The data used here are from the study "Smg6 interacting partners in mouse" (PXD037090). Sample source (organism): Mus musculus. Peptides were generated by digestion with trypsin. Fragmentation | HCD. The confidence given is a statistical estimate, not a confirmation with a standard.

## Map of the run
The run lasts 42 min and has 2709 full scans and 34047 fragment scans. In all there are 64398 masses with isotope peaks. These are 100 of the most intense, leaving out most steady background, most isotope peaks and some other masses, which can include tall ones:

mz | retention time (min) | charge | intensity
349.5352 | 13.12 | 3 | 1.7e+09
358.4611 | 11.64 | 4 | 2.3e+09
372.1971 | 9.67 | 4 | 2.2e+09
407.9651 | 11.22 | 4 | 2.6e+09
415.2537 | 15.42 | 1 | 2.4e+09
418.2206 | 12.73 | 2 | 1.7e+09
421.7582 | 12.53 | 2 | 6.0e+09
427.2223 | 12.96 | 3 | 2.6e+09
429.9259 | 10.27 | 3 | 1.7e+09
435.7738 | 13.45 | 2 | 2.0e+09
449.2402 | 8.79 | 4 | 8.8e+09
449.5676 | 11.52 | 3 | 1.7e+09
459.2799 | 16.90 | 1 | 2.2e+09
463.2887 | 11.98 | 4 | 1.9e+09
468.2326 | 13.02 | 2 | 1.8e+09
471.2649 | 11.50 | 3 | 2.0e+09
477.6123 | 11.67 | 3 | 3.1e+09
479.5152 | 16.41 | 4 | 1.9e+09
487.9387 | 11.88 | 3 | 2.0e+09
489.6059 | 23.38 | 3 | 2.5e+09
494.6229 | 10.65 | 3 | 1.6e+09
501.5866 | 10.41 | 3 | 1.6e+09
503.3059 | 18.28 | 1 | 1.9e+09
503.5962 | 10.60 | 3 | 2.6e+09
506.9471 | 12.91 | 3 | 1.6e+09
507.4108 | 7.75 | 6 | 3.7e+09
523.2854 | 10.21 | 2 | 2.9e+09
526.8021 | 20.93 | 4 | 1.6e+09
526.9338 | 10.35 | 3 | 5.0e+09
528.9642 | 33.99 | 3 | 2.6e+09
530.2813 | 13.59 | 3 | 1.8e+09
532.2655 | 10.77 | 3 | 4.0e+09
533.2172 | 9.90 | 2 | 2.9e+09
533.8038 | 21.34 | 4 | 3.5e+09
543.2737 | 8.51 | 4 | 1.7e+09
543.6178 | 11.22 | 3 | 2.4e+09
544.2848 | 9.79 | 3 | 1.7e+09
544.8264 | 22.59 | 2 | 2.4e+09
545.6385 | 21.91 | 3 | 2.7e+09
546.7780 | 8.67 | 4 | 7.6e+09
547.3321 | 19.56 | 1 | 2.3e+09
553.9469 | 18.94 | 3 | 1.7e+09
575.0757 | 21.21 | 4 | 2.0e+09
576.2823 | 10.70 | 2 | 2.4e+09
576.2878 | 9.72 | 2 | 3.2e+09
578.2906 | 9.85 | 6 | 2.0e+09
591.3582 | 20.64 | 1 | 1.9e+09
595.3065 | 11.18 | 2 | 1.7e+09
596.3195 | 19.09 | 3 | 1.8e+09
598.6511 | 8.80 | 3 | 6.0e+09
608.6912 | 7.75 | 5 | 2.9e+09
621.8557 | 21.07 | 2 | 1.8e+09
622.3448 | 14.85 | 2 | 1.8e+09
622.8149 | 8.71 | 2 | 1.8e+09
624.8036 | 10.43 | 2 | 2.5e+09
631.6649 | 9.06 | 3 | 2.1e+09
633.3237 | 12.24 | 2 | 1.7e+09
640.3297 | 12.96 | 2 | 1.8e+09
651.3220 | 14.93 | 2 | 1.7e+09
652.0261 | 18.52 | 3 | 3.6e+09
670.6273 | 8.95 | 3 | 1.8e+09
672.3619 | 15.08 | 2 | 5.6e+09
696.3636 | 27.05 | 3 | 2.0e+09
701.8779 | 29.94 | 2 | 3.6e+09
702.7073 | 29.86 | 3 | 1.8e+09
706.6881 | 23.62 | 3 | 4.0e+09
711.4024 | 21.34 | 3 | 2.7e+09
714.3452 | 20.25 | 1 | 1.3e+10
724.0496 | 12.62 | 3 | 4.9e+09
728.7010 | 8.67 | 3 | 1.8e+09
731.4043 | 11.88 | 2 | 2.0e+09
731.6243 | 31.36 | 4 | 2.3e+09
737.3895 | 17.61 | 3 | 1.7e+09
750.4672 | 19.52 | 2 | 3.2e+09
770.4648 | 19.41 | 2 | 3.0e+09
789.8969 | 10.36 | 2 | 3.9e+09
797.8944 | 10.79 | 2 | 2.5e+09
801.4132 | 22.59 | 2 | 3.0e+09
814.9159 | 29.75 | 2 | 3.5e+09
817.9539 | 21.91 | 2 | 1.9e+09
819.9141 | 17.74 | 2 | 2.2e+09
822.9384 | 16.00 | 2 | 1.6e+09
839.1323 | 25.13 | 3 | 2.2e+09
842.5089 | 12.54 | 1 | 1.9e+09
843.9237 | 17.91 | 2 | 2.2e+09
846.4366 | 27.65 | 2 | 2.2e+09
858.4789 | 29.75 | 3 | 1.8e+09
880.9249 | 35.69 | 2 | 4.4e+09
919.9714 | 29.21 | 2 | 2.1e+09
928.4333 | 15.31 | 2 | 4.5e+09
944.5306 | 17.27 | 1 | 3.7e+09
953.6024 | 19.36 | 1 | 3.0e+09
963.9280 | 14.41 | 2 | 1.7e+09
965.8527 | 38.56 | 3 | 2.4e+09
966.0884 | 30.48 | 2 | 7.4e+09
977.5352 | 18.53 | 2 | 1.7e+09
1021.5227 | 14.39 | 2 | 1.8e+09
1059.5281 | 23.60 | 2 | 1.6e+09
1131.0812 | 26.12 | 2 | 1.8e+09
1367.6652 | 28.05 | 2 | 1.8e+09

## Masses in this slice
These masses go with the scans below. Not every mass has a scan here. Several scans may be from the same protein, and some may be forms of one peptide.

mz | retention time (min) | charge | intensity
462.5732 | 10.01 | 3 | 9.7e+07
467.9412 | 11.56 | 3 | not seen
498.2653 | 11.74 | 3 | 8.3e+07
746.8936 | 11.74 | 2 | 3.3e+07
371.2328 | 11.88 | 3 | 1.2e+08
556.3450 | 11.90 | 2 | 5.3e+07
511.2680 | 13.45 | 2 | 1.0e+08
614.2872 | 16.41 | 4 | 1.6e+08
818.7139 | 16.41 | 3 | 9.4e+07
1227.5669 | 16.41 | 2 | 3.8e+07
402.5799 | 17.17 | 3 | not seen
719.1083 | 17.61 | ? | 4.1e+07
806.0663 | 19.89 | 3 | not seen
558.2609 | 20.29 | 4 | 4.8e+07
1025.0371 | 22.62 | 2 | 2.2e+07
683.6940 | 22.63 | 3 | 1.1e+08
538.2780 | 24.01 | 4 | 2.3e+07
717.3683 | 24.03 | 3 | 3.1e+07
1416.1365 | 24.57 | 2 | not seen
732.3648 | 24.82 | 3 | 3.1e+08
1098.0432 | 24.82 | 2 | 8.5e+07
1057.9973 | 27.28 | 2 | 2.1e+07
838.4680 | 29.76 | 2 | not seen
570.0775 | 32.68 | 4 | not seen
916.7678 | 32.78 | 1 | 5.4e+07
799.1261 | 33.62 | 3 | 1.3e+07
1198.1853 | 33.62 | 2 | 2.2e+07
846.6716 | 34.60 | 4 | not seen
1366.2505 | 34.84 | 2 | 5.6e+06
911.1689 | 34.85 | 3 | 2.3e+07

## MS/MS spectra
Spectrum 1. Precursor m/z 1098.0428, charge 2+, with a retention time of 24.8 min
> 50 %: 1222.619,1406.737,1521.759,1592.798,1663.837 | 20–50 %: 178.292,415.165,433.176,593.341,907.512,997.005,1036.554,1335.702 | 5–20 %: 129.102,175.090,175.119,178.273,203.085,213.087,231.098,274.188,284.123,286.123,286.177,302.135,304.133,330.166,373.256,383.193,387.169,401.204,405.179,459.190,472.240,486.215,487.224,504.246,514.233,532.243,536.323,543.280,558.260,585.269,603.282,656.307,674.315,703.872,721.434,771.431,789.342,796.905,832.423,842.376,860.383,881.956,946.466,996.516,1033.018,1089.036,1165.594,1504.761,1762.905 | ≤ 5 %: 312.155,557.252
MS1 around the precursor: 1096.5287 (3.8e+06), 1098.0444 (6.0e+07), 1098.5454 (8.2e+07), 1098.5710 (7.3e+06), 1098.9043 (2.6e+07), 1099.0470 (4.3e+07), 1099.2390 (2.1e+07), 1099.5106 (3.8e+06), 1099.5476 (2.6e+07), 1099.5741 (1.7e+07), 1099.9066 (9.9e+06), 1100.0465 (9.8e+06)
Leading candidate: MATEVAADALGEEWKGYVVR
Confidence in the match: very strong
Assigned peaks: [(175.12, "y1"), (274.19, "y2"), (373.26, "y3"), (536.32, "y4"), (593.34, "y5"), (721.43, "y6"), (907.51, "y7"), (1036.55, "y8"), (1165.59, "y9"), (1222.62, "y10"), (1335.70, "y11"), (1406.74, "y12"), (703.87, "y12^2"), (1521.76, "y13"), (1592.80, "y14"), (796.91, "y14^2"), (1663.84, "y15"), (832.42, "y15^2"), (1762.91, "y16"), (881.96, "y16^2"), (997.01, "y18^2"), (203.09, "b2"), (304.13, "b3"), (433.18, "b4"), (532.24, "b5"), (603.28, "b6"), (674.32, "b7"), (789.34, "b8"), (860.38, "b9"), (286.12, "b3-H2O"), (415.17, "b4-H2O"), (514.23, "b5-H2O"), (585.27, "b6-H2O"), (656.31, "b7-H2O"), (842.38, "b9-H2O"), (175.09, "a2"), (405.18, "a4"), (504.25, "a5"), (1089.04, "precursor-H2O^2"), (213.09, "int. TE-H2O"), (231.10, "int. TE"), (284.12, "int. ATE-H2O"), (302.14, "int. ATE"), (312.16, "int. TEV-H2O"), (330.17, "int. TEV"), (401.20, "int. ATEV")]

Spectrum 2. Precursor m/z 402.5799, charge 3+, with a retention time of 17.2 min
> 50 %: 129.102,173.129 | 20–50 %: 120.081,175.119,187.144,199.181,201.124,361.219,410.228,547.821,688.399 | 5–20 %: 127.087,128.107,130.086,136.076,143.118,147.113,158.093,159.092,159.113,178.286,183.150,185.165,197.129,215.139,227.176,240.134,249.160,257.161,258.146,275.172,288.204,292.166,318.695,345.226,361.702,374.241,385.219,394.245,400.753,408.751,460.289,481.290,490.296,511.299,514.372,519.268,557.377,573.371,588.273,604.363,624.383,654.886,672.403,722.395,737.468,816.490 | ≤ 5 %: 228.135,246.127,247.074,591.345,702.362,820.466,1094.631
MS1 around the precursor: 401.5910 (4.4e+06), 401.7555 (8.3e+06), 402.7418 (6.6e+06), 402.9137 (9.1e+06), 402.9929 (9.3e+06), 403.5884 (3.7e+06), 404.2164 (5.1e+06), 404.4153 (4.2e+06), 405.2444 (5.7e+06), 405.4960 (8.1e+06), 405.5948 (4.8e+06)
Leading candidate: LIYKDLVSVR
Confidence in the match: very strong
Assigned peaks: [(175.12, "y1"), (361.22, "y3"), (460.29, "y4"), (573.37, "y5"), (688.40, "y6"), (816.49, "y7"), (408.75, "y7^2"), (227.18, "b2"), (158.09, "y1-NH3"), (257.16, "y2-NH3"), (199.18, "a2"), (136.08, "immonium Y")]

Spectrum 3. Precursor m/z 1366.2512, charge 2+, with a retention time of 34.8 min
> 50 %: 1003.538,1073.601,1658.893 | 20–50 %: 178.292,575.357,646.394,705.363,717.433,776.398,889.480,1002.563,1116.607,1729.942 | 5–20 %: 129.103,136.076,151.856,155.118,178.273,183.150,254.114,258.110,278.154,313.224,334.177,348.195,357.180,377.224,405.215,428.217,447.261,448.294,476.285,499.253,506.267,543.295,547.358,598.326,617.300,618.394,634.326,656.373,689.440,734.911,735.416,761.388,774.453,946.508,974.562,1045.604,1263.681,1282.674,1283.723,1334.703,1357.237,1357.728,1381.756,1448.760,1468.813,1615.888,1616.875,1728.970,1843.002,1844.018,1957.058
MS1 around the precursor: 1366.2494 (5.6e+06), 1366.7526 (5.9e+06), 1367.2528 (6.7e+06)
Leading candidate: KLAYVAAGDLAPINAFIGGLAAQEVMK
Confidence in the match: very strong
Assigned peaks: [(278.15, "y2"), (377.22, "y3"), (506.27, "y4"), (634.33, "y5"), (705.36, "y6"), (776.40, "y7"), (946.51, "y9"), (1003.54, "y10"), (1116.61, "y11"), (1263.68, "y12"), (1334.70, "y13"), (1448.76, "y14"), (1658.89, "y16"), (1729.94, "y17"), (313.22, "b3"), (476.29, "b4"), (575.36, "b5"), (646.39, "b6"), (717.43, "b7"), (774.45, "b8"), (889.48, "b9"), (1002.56, "b10"), (1073.60, "b11"), (1283.72, "b13"), (1468.81, "b15"), (734.91, "b15^2"), (1615.89, "b16"), (1728.97, "b17"), (1843.00, "b19"), (129.10, "y1-H2O"), (617.30, "y5-NH3"), (448.29, "a4"), (547.36, "a5"), (689.44, "a7"), (1045.60, "a11"), (1357.24, "precursor-H2O^2"), (1357.73, "precursor-NH3^2"), (258.11, "int. QE"), (334.18, "int. AYV"), (348.20, "int. LAY"), (357.18, "int. QEV"), (405.22, "int. AYVA"), (428.22, "int. AQEV"), (447.26, "int. LAYV"), (543.30, "int. PINAF"), (136.08, "immonium Y"), (735.42, "b15^2 13C"), (1844.02, "b19 13C")]

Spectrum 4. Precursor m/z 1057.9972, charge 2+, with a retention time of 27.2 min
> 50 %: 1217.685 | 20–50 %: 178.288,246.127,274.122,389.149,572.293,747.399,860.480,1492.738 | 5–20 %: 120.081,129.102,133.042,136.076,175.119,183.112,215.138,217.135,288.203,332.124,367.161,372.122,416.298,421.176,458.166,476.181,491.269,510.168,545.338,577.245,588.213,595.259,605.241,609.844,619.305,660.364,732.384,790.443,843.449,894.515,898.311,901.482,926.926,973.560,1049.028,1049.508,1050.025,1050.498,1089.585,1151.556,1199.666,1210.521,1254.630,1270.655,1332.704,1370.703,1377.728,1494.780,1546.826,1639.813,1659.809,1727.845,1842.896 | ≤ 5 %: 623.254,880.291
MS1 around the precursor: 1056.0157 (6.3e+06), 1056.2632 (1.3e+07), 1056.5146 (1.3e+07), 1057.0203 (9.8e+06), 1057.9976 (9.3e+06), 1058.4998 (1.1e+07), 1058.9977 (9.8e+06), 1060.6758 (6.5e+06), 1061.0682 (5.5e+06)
Leading candidate: C(cam)LDSFC(cam)DPFLISDELRK
Confidence in the match: very strong
Assigned peaks: [(416.30, "y3"), (545.34, "y4"), (660.36, "y5"), (747.40, "y6"), (860.48, "y7"), (973.56, "y8"), (1217.69, "y10"), (1332.70, "y11"), (1492.74, "y12"), (1639.81, "y13"), (274.12, "b2"), (389.15, "b3"), (476.18, "b4"), (623.25, "b5"), (898.31, "b7"), (129.10, "y1-H2O"), (843.45, "y7-NH3"), (1199.67, "y10-H2O"), (458.17, "b4-H2O"), (605.24, "b5-H2O"), (880.29, "b7-H2O"), (133.04, "a1"), (246.13, "a2"), (510.17, "int. DSFC(cam)"), (120.08, "immonium F")]

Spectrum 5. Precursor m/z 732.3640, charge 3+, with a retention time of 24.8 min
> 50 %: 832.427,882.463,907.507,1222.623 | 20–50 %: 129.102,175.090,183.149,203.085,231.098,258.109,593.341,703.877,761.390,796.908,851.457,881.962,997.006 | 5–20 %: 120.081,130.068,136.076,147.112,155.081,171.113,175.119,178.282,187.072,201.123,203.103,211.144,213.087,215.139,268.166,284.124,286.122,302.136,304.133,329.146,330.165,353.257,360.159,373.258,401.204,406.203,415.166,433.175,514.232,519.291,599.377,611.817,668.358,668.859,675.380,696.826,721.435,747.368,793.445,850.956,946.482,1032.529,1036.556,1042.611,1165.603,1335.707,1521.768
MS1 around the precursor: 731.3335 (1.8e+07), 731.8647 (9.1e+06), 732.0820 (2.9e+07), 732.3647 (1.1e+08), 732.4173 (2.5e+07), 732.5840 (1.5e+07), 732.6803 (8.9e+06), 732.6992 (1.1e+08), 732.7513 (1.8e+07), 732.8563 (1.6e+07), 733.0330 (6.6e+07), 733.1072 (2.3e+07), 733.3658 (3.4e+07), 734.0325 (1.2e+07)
Same neutral mass as scan 1, at another charge and at about the same time. Recurring here: scan 1's y10, y11, y12^2, y13, y14^2, y15^2, y16^2 and y18^2.
Leading candidate: MATEVAADALGEEWKGYVVR
Confidence in the match: very strong
Assigned peaks: [(175.12, "y1"), (373.26, "y3"), (593.34, "y5"), (721.44, "y6"), (907.51, "y7"), (1036.56, "y8"), (1165.60, "y9"), (1222.62, "y10"), (611.82, "y10^2"), (1335.71, "y11"), (668.36, "y11^2"), (703.88, "y12^2"), (1521.77, "y13"), (761.39, "y13^2"), (796.91, "y14^2"), (832.43, "y15^2"), (881.96, "y16^2"), (946.48, "y17^2"), (997.01, "y18^2"), (1032.53, "y19^2"), (203.09, "b2"), (304.13, "b3"), (433.18, "b4"), (519.29, "y4-NH3"), (286.12, "b3-H2O"), (415.17, "b4-H2O"), (514.23, "b5-H2O"), (175.09, "a2"), (171.11, "int. VA"), (187.07, "int. AD"), (203.10, "int. TE-CO"), (213.09, "int. TE-H2O"), (231.10, "int. TE"), (258.11, "int. AAD"), (284.12, "int. ATE-H2O"), (302.14, "int. ATE"), (329.15, "int. AADA"), (330.17, "int. TEV"), (401.20, "int. ATEV"), (136.08, "immonium Y"), (668.86, "y11^2 13C"), (882.46, "y16^2 13C")]

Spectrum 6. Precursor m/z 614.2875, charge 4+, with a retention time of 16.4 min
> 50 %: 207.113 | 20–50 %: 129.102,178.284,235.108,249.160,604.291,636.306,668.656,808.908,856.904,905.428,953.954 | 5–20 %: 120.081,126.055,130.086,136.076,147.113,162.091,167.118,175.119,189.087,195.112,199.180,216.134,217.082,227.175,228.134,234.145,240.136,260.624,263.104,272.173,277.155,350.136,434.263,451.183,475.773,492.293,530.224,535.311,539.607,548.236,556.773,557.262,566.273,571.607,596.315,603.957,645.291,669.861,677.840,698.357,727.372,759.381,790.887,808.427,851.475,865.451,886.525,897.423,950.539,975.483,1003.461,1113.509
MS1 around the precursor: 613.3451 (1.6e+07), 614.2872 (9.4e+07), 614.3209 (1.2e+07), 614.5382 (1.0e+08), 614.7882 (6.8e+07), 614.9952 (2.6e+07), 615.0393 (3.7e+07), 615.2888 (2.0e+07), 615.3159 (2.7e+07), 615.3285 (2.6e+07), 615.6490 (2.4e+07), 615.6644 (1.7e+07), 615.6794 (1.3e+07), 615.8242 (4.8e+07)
Leading candidate: SFDTPPPPMDEKHNYYTSISK
Confidence in the match: very strong
Assigned peaks: [(147.11, "y1"), (234.15, "y2"), (434.26, "y4"), (535.31, "y5"), (975.48, "y8"), (556.77, "y9^2"), (856.90, "y14^2"), (571.61, "y14^3"), (905.43, "y15^2"), (603.96, "y15^3"), (953.95, "y16^2"), (636.31, "y16^3"), (668.66, "y17^3"), (235.11, "b2"), (350.14, "b3"), (451.18, "b4"), (548.24, "b5"), (645.29, "b6"), (129.10, "y1-H2O"), (130.09, "y1-NH3"), (216.13, "y2-H2O"), (530.22, "b5-H2O"), (207.11, "a2"), (167.12, "int. PP-CO"), (189.09, "int. TS"), (195.11, "int. PP"), (217.08, "int. DT"), (263.10, "int. FD"), (120.08, "immonium F"), (136.08, "immonium Y"), (604.29, "y15^3 13C")]

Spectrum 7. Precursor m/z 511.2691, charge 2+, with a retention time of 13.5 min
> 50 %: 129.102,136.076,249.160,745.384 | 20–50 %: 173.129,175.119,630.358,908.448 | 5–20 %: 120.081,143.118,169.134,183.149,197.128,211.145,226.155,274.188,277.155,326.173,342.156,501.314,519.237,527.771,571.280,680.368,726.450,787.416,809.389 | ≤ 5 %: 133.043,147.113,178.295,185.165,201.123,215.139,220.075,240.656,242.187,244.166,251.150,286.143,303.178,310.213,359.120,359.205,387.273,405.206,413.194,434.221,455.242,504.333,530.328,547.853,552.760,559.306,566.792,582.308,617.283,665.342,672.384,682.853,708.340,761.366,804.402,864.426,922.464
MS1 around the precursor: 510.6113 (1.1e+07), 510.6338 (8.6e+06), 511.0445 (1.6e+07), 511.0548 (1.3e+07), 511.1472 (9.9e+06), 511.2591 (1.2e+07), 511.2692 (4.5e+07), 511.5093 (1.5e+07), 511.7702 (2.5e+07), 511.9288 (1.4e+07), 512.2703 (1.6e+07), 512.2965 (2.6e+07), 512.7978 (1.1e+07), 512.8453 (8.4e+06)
Leading candidate: LYDENIVR
Confidence in the match: very strong
Assigned peaks: [(175.12, "y1"), (274.19, "y2"), (387.27, "y3"), (501.31, "y4"), (630.36, "y5"), (745.38, "y6"), (908.45, "y7"), (277.16, "b2"), (249.16, "a2"), (359.12, "int. DEN"), (136.08, "immonium Y")]

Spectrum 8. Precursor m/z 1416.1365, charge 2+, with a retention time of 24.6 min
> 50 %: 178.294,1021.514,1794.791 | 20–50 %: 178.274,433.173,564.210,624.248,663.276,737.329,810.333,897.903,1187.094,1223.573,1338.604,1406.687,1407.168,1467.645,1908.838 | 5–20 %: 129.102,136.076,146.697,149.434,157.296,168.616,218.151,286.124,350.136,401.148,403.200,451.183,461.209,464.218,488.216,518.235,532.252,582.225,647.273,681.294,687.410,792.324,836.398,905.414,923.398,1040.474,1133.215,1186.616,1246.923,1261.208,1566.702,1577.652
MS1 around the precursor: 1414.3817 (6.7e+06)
Leading candidate: YDATMVEINPMVEDSDGKVLC(cam)MDAK
Confidence in the match: very strong
Assigned peaks: [(218.15, "y2"), (464.22, "y4"), (624.25, "y5"), (737.33, "y6"), (836.40, "y7"), (1021.51, "y9"), (1223.57, "y11"), (1338.60, "y12"), (1467.65, "y13"), (1566.70, "y14"), (1794.79, "y16"), (897.90, "y16^2"), (1908.84, "y17"), (350.14, "b3"), (451.18, "b4"), (582.23, "b5"), (681.29, "b6"), (810.33, "b7"), (129.10, "y1-H2O"), (433.17, "b4-H2O"), (564.21, "b5-H2O"), (663.28, "b6-H2O"), (792.32, "b7-H2O"), (905.41, "b8-H2O"), (403.20, "int. ATMV"), (461.21, "int. TMVE"), (136.08, "immonium Y")]

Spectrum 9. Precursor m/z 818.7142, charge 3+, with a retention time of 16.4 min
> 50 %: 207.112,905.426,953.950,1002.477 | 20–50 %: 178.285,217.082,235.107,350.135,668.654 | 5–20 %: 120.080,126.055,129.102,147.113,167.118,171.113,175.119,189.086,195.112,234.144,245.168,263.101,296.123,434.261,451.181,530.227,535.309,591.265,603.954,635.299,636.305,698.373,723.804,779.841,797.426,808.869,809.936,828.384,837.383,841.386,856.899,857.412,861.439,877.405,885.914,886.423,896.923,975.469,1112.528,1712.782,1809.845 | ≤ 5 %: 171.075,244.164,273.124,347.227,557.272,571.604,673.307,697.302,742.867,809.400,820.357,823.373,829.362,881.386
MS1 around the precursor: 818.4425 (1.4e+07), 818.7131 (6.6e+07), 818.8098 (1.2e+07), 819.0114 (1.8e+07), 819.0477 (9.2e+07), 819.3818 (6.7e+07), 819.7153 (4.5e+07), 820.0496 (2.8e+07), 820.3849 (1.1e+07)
Same neutral mass as scan 6, at another charge and at about the same time. The peaks in common include that scan's y1, y2, y4, y5, y8, y14^2, y15^2 and y16^2.
Leading candidate: SFDTPPPPMDEKHNYYTSISK
Confidence in the match: very strong
Assigned peaks: [(147.11, "y1"), (234.14, "y2"), (347.23, "y3"), (434.26, "y4"), (535.31, "y5"), (698.37, "y6"), (861.44, "y7"), (975.47, "y8"), (1112.53, "y9"), (1712.78, "y14"), (856.90, "y14^2"), (1809.85, "y15"), (905.43, "y15^2"), (953.95, "y16^2"), (1002.48, "y17^2"), (235.11, "b2"), (350.14, "b3"), (451.18, "b4"), (129.10, "y1-H2O"), (896.92, "y15-NH3^2"), (530.23, "b5-H2O"), (207.11, "a2"), (167.12, "int. PP-CO"), (171.08, "int. TS-H2O"), (189.09, "int. TS"), (195.11, "int. PP"), (217.08, "int. DT"), (263.10, "int. FD"), (120.08, "immonium F")]

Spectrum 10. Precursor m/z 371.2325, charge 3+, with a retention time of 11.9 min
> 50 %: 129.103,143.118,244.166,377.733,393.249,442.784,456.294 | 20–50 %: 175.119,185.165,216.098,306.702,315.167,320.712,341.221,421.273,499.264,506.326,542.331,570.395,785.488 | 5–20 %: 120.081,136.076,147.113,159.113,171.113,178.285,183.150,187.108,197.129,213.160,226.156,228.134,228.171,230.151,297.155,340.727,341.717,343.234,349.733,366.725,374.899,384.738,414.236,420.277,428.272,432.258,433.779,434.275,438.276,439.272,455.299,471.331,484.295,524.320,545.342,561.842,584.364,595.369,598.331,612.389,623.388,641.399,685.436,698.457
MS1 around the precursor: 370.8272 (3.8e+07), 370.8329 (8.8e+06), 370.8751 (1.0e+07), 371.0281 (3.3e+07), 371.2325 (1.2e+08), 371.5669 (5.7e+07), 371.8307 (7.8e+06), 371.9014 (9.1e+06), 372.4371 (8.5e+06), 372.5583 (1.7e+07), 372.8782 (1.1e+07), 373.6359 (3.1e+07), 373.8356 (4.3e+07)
Leading candidate: GGIVSQVKVPK
Confidence in the match: very strong
Assigned peaks: [(147.11, "y1"), (244.17, "y2"), (343.23, "y3"), (471.33, "y4"), (570.40, "y5"), (698.46, "y6"), (349.73, "y6^2"), (785.49, "y7"), (393.25, "y7^2"), (442.78, "y8^2"), (228.13, "b3"), (414.24, "b5"), (129.10, "y1-H2O"), (226.16, "y2-H2O"), (341.22, "y6-NH3^2"), (384.74, "y7-NH3^2"), (433.78, "y8-H2O^2"), (297.16, "int. VSQ-H2O"), (315.17, "int. VSQ"), (455.30, "int. QVKV")]

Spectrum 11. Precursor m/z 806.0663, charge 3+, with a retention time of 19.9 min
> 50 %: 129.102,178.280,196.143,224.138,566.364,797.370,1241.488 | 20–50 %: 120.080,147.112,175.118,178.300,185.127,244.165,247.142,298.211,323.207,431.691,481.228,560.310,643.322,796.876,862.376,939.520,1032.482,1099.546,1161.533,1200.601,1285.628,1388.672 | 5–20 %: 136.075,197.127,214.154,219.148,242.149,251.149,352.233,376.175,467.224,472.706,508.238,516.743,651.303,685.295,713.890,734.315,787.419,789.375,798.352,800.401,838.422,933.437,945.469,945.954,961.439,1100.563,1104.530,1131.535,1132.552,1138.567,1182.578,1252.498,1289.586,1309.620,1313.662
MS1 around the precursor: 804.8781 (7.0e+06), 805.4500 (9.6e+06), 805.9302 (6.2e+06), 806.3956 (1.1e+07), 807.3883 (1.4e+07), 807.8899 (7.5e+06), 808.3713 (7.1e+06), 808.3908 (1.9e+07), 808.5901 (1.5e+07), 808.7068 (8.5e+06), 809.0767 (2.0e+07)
Leading candidate: QNRYDGQVAVFGSDFQEKLSK
Confidence in the match: strong
Assigned peaks: [(147.11, "y1"), (1138.57, "y10"), (1285.63, "y11"), (643.32, "y11^2"), (734.32, "b6"), (862.38, "b7"), (431.69, "b7^2"), (961.44, "b8"), (481.23, "b8^2"), (1032.48, "b9"), (516.74, "b9^2"), (1131.54, "b10"), (129.10, "y1-H2O"), (472.71, "b8-NH3^2"), (120.08, "immonium F"), (136.08, "immonium Y")]

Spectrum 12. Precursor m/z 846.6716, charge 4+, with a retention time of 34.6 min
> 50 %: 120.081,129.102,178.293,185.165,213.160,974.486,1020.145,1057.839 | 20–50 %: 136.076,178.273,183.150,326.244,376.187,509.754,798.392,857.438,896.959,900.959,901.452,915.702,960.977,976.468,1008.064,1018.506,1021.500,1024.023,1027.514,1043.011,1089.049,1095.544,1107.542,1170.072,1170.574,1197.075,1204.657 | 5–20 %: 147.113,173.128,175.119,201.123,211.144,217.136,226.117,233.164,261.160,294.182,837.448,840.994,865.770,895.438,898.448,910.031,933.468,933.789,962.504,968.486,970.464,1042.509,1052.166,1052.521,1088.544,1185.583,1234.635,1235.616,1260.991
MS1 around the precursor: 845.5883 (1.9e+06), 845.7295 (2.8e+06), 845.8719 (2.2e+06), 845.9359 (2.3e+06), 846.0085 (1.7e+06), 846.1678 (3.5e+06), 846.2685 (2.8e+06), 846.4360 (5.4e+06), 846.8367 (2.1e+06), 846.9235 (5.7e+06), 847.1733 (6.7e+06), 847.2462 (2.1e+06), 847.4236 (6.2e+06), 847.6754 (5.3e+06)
Leading candidate: VLLMEDSEKYEVFSPVEREEFLFC(cam)LFK
Confidence in the match: very strong
Assigned peaks: [(147.11, "y1"), (294.18, "y2"), (857.44, "y13^2"), (900.96, "y14^2"), (974.49, "y15^2"), (1024.02, "y16^2"), (1088.54, "y17^2"), (1170.07, "y18^2"), (976.47, "y23^3"), (1020.15, "y24^3"), (1057.84, "y25^3"), (1095.54, "y26^3"), (213.16, "b2"), (326.24, "b3"), (129.10, "y1-H2O"), (1027.51, "b9-H2O"), (1197.08, "b20-NH3^2"), (185.17, "a2"), (233.16, "int. FL-CO"), (261.16, "int. FL"), (376.19, "int. EVF"), (120.08, "immonium F"), (136.08, "immonium Y"), (1089.05, "y17^2 13C"), (1170.57, "y18^2 13C")]

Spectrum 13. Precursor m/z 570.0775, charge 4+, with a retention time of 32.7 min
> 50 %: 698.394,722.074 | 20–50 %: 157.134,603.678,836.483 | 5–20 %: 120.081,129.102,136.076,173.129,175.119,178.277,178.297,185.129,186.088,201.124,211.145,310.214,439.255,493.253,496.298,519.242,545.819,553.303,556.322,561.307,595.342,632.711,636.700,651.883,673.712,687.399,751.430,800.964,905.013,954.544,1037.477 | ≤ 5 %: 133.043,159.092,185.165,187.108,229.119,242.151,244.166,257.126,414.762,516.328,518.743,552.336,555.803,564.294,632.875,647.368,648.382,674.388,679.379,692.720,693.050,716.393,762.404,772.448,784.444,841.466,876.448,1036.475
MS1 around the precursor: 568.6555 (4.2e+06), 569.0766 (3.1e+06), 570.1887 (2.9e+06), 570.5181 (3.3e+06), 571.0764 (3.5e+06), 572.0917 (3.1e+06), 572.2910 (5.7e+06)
Leading candidate: LAGQVHAVQALVQLFLERER
Confidence in the match: very strong
Assigned peaks: [(175.12, "y1"), (595.34, "y9^2"), (651.88, "y10^2"), (687.40, "y11^2"), (751.43, "y12^2"), (800.96, "y13^2"), (836.48, "y14^2"), (905.01, "y15^2"), (603.68, "y15^3"), (954.54, "y16^2"), (636.70, "y16^3"), (698.39, "y18^3"), (722.07, "y19^3"), (185.13, "b2"), (242.15, "b3"), (157.13, "a2"), (186.09, "int. GQ"), (257.13, "int. AGQ"), (120.08, "immonium F")]

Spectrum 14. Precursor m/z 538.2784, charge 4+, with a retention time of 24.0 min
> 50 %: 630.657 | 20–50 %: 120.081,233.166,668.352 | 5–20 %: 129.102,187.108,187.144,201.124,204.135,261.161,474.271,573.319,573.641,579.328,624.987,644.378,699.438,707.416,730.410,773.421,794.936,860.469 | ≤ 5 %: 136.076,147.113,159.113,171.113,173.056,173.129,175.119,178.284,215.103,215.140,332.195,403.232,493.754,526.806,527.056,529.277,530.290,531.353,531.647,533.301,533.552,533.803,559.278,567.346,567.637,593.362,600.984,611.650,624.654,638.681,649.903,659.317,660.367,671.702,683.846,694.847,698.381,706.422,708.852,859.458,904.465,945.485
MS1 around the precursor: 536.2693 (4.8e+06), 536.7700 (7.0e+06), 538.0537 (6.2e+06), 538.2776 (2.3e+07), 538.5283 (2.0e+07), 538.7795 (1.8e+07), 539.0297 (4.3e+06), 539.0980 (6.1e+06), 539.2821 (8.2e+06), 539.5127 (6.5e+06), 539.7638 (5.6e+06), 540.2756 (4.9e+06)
Leading candidate: FLGDEETVRKAMEAVAAQGK
Confidence in the match: very strong
Assigned peaks: [(147.11, "y1"), (204.14, "y2"), (332.20, "y3"), (403.23, "y4"), (474.27, "y5"), (644.38, "y7"), (773.42, "y8"), (904.47, "y9"), (730.41, "y14^2"), (794.94, "y15^2"), (530.29, "y15^3"), (859.46, "y16^2"), (611.65, "y17^3"), (945.49, "y18^2"), (630.66, "y18^3"), (668.35, "y19^3"), (261.16, "b2"), (129.10, "y1-H2O"), (187.11, "y2-NH3"), (233.17, "a2"), (171.11, "int. LG"), (173.06, "int. GD"), (173.13, "int. TV-CO"), (201.12, "int. TV"), (120.08, "immonium F")]

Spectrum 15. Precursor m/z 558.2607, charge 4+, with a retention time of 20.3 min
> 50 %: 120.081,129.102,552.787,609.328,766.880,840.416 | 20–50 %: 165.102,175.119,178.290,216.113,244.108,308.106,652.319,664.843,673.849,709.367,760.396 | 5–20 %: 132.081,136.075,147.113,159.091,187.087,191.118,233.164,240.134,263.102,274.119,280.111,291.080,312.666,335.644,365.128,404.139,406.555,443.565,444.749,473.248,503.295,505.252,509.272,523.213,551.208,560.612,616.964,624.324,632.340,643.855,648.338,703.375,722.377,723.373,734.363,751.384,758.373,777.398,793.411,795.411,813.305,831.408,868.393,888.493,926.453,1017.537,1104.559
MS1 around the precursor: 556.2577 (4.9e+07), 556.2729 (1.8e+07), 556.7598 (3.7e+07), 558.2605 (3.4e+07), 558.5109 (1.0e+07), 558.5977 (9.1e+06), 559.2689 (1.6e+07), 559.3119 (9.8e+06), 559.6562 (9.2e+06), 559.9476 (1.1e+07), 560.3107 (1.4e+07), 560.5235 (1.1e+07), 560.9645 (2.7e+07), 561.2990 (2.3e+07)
Leading candidate: FC(cam)GWFDAELSEKGAEEAKR
Confidence in the match: very strong
Assigned peaks: [(175.12, "y1"), (503.30, "y4"), (632.34, "y5"), (703.38, "y6"), (760.40, "y7"), (888.49, "y8"), (444.75, "y8^2"), (1017.54, "y9"), (509.27, "y9^2"), (1104.56, "y10"), (552.79, "y10^2"), (609.33, "y11^2"), (406.56, "y11^3"), (673.85, "y12^2"), (709.37, "y13^2"), (473.25, "y13^3"), (766.88, "y14^2"), (840.42, "y15^2"), (560.61, "y15^3"), (308.11, "b2"), (365.13, "b3"), (551.21, "b4"), (813.31, "b6"), (664.84, "y12-H2O^2"), (758.37, "y14-NH3^2"), (831.41, "y15-H2O^2"), (280.11, "a2"), (523.21, "a4"), (216.11, "int. GW-CO"), (244.11, "int. GW"), (263.10, "int. FD"), (404.14, "int. C(cam)GW"), (120.08, "immonium F"), (159.09, "immonium W")]

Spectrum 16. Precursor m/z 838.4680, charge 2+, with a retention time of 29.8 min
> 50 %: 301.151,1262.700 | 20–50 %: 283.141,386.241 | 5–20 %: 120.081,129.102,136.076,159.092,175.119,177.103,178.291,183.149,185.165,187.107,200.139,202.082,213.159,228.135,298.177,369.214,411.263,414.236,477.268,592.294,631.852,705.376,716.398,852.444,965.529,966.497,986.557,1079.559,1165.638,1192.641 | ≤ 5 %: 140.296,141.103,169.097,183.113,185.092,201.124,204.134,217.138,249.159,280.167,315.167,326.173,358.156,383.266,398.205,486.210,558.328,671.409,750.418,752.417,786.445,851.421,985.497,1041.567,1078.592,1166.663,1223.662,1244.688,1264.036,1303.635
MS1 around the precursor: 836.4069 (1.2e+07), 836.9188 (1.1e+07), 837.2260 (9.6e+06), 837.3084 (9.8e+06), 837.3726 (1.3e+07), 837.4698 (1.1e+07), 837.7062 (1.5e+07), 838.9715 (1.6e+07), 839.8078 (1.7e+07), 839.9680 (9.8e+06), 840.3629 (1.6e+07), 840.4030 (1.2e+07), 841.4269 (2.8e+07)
Leading candidate: VSNIPSLIFLDATTGK
Confidence in the match: very strong
Assigned peaks: [(204.13, "y2"), (477.27, "y5"), (592.29, "y6"), (705.38, "y7"), (852.44, "y8"), (965.53, "y9"), (1165.64, "y11"), (1262.70, "y12"), (631.85, "y12^2"), (187.11, "b2"), (301.15, "b3"), (414.24, "b4"), (129.10, "y1-H2O"), (1244.69, "y12-H2O"), (169.10, "b2-H2O"), (283.14, "b3-H2O"), (386.24, "a4"), (183.11, "int. SL-H2O"), (185.09, "int. PS"), (200.14, "int. NI-CO"), (201.12, "int. SL"), (202.08, "int. SN"), (228.14, "int. NI"), (280.17, "int. IPS-H2O"), (298.18, "int. IPS"), (315.17, "int. SNI"), (411.26, "int. IPSL"), (558.33, "int. PSLIF"), (671.41, "int. PSLIFL"), (120.08, "immonium F")]

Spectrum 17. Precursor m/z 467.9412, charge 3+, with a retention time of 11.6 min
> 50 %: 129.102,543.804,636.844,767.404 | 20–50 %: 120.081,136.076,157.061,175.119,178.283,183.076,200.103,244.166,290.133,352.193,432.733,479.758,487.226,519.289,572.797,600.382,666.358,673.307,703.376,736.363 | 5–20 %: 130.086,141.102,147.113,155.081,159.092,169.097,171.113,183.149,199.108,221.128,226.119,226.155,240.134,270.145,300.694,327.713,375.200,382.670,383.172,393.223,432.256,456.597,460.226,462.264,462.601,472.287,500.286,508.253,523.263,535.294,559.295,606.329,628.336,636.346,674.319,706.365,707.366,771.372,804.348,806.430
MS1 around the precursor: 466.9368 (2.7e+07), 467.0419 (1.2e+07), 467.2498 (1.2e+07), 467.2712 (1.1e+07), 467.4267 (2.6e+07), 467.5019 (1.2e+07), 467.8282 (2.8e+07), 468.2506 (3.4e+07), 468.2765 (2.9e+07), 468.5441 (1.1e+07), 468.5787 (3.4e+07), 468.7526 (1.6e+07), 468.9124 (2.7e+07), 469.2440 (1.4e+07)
Leading candidate: KVKLETPNTFPK
Confidence in the match: strong
Assigned peaks: [(147.11, "y1"), (244.17, "y2"), (606.33, "y5"), (703.38, "y6"), (352.19, "y6^2"), (129.10, "y1-H2O"), (130.09, "y1-NH3"), (226.16, "y2-H2O"), (462.26, "precursor-NH3^3"), (120.08, "immonium F"), (462.60, "precursor-NH3^3 13C")]

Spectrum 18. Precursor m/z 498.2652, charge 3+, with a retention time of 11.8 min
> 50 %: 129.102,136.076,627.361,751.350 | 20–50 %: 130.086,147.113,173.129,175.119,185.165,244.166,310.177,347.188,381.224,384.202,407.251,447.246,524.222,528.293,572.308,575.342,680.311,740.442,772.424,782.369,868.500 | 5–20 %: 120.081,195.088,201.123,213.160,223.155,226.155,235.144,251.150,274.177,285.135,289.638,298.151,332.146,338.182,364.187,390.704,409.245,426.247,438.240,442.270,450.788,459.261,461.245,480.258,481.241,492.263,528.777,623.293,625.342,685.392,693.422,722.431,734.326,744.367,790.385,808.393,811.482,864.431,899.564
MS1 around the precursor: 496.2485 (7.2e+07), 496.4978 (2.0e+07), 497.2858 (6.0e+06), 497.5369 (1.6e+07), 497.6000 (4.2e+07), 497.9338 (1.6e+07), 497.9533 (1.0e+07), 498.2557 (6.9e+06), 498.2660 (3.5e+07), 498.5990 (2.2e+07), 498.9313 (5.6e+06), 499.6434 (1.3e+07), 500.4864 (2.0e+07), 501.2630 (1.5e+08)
Leading candidate: GRKESYSIYVYK
Confidence in the match: very strong
Assigned peaks: [(147.11, "y1"), (310.18, "y2"), (409.25, "y3"), (572.31, "y4"), (685.39, "y5"), (772.42, "y6"), (808.39, "b7"), (461.25, "b8^2"), (129.10, "y1-H2O"), (130.09, "y1-NH3"), (790.39, "b7-H2O"), (492.26, "precursor-H2O^3"), (364.19, "int. YSI"), (136.08, "immonium Y")]

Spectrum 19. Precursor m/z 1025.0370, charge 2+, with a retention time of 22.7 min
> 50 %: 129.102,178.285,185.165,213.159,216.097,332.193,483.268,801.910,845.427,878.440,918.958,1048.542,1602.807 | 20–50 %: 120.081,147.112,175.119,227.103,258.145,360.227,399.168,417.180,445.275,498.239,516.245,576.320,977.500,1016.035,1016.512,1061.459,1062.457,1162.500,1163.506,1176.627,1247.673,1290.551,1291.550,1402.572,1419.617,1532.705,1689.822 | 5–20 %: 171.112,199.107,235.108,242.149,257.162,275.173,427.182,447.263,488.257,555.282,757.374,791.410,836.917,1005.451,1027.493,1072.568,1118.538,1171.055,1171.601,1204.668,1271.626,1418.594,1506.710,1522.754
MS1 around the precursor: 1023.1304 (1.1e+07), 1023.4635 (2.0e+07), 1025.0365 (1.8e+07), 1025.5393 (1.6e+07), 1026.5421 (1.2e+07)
Leading candidate: IVFSPEEAKAVSSQMIGQK
Confidence in the match: very strong
Assigned peaks: [(147.11, "y1"), (275.17, "y2"), (332.19, "y3"), (445.28, "y4"), (576.32, "y5"), (791.41, "y7"), (878.44, "y8"), (977.50, "y9"), (1048.54, "y10"), (1176.63, "y11"), (1247.67, "y12"), (1602.81, "y15"), (801.91, "y15^2"), (1689.82, "y16"), (845.43, "y16^2"), (918.96, "y17^2"), (213.16, "b2"), (360.23, "b3"), (447.26, "b4"), (1072.57, "b10"), (129.10, "y1-H2O"), (257.16, "y2-H2O"), (258.15, "y2-NH3"), (836.92, "y16-NH3^2"), (185.17, "a2"), (1016.04, "precursor-H2O^2"), (1016.51, "precursor-NH3^2"), (171.11, "int. AV"), (216.10, "int. SQ"), (227.10, "int. PE"), (235.11, "int. FS"), (427.18, "int. PEEA"), (120.08, "immonium F")]
Likely also present: TPMSVLQQTGGSMMDGPGPR (2+, m/z 1023.97): y1 175.12, b2 199.11, b4 417.18, y5 483.27, b5 516.25, y12 1162.50, y13 1290.55

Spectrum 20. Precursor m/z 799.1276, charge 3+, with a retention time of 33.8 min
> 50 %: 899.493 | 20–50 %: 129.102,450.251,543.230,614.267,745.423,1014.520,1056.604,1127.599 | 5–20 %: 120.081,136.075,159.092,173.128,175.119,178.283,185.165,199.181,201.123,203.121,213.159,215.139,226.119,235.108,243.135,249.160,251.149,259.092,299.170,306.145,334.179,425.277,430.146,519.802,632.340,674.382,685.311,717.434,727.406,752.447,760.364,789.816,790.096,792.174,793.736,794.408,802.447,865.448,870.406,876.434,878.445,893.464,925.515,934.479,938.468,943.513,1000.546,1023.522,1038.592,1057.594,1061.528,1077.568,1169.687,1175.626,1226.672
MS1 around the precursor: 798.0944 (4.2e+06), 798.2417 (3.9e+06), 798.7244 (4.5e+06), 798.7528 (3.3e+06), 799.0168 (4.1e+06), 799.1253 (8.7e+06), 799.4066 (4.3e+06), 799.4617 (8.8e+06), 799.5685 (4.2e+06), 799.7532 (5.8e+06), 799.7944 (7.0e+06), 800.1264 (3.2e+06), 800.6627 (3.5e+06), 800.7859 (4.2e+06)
Leading candidate: LYGIQGIPTLIVLDPQGEVITR
Confidence in the match: very strong
Assigned peaks: [(175.12, "y1"), (674.38, "y6"), (802.45, "y7"), (899.49, "y8"), (450.25, "y8^2"), (1014.52, "y9"), (1127.60, "y10"), (1226.67, "y11"), (334.18, "b3"), (632.34, "b6"), (745.42, "b7"), (1056.60, "b10"), (1169.69, "b11"), (727.41, "b7-H2O"), (925.52, "b9-H2O"), (1038.59, "b10-H2O"), (249.16, "a2"), (185.17, "int. IV-CO"), (213.16, "int. IV"), (215.14, "int. TL"), (226.12, "int. PQ"), (299.17, "int. GIQ"), (425.28, "int. IPTL"), (136.08, "immonium Y")]

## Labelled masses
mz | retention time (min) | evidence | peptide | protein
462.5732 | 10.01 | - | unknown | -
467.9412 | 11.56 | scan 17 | KVKLETPNTFPK | Nolc1
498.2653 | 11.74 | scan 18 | GRKESYSIYVYK | H2bc26 (or a close relative)
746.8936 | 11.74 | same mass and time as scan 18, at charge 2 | GRKESYSIYVYK | H2bc26 (or a close relative)
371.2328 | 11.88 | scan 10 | GGIVSQVKVPK | Uba1
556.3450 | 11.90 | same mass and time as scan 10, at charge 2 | GGIVSQVKVPK | Uba1
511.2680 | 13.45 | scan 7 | LYDENIVR | Cfap300
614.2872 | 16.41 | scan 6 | SFDTPPPPMDEKHNYYTSISK | Pgam2
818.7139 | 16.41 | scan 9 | SFDTPPPPMDEKHNYYTSISK | Pgam2
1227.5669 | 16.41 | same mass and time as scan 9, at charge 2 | SFDTPPPPMDEKHNYYTSISK | Pgam2
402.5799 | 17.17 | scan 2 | LIYKDLVSVR | Cfap300
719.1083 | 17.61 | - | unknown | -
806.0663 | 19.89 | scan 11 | QNRYDGQVAVFGSDFQEKLSK | Uba1
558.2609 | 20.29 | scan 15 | FC(cam)GWFDAELSEKGAEEAKR | Pgam2
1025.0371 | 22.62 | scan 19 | IVFSPEEAKAVSSQMIGQK | Sucla2
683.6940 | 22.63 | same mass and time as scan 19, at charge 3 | IVFSPEEAKAVSSQMIGQK | Sucla2
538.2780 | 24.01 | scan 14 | FLGDEETVRKAMEAVAAQGK | Pgam2 (or a close relative)
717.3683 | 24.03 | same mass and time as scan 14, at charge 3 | FLGDEETVRKAMEAVAAQGK | Pgam2 (or a close relative)
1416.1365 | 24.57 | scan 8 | YDATMVEINPMVEDSDGKVLC(cam)MDAK | Sucla2
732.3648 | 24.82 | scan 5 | MATEVAADALGEEWKGYVVR | Rps6
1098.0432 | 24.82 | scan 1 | MATEVAADALGEEWKGYVVR | Rps6
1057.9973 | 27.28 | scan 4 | C(cam)LDSFC(cam)DPFLISDELRK | Cfap300
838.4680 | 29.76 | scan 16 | VSNIPSLIFLDATTGK | Nxn
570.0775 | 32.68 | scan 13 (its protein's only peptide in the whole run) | LAGQVHAVQALVQLFLERER | Wapl (rests on one peptide)
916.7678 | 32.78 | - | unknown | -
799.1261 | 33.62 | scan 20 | LYGIQGIPTLIVLDPQGEVITR | Nxn
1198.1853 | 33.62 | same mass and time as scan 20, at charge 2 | LYGIQGIPTLIVLDPQGEVITR | Nxn
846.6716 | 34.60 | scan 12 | VLLMEDSEKYEVFSPVEREEFLFC(cam)LFK | Cfap300
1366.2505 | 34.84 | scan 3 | KLAYVAAGDLAPINAFIGGLAAQEVMK | Uba1
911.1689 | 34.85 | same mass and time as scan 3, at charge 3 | KLAYVAAGDLAPINAFIGGLAAQEVMK | Uba1

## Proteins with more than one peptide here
- Scans 2, 4, 7 and 12: 4 peptides of Cilia- and flagella-associated protein 300 (Cfap300, Q8CC70). These scans cover residues 114-121, 129-172 and 196-205 of its 267 residues.
- Scans 3, 10 and 11: 3 peptides of Ubiquitin-like modifier-activating enzyme 1 (Uba1, Q02053). These scans cover residues 289-299, 385-411 and 448-468 of its 1058 residues.
- Scans 6, 9, 14 and 15: 3 peptides of Phosphoglycerate mutase 2 (Pgam2, O70250). These scans cover residues 22-40, 118-138 and 232-251 of its 253 residues. 1 of the peptides could also come from a close relative.
- Scans 8 and 19: 2 peptides of Succinate--CoA ligase [ADP-forming] subunit beta, mitochondrial (Sucla2, Q9Z2I9). These scans cover residues 121-139 and 250-274 of its 463 residues.
- Scans 16 and 20: 2 peptides of Nucleoredoxin (Nxn, P97346). These scans cover residues 129-144 and 269-290 of its 435 residues.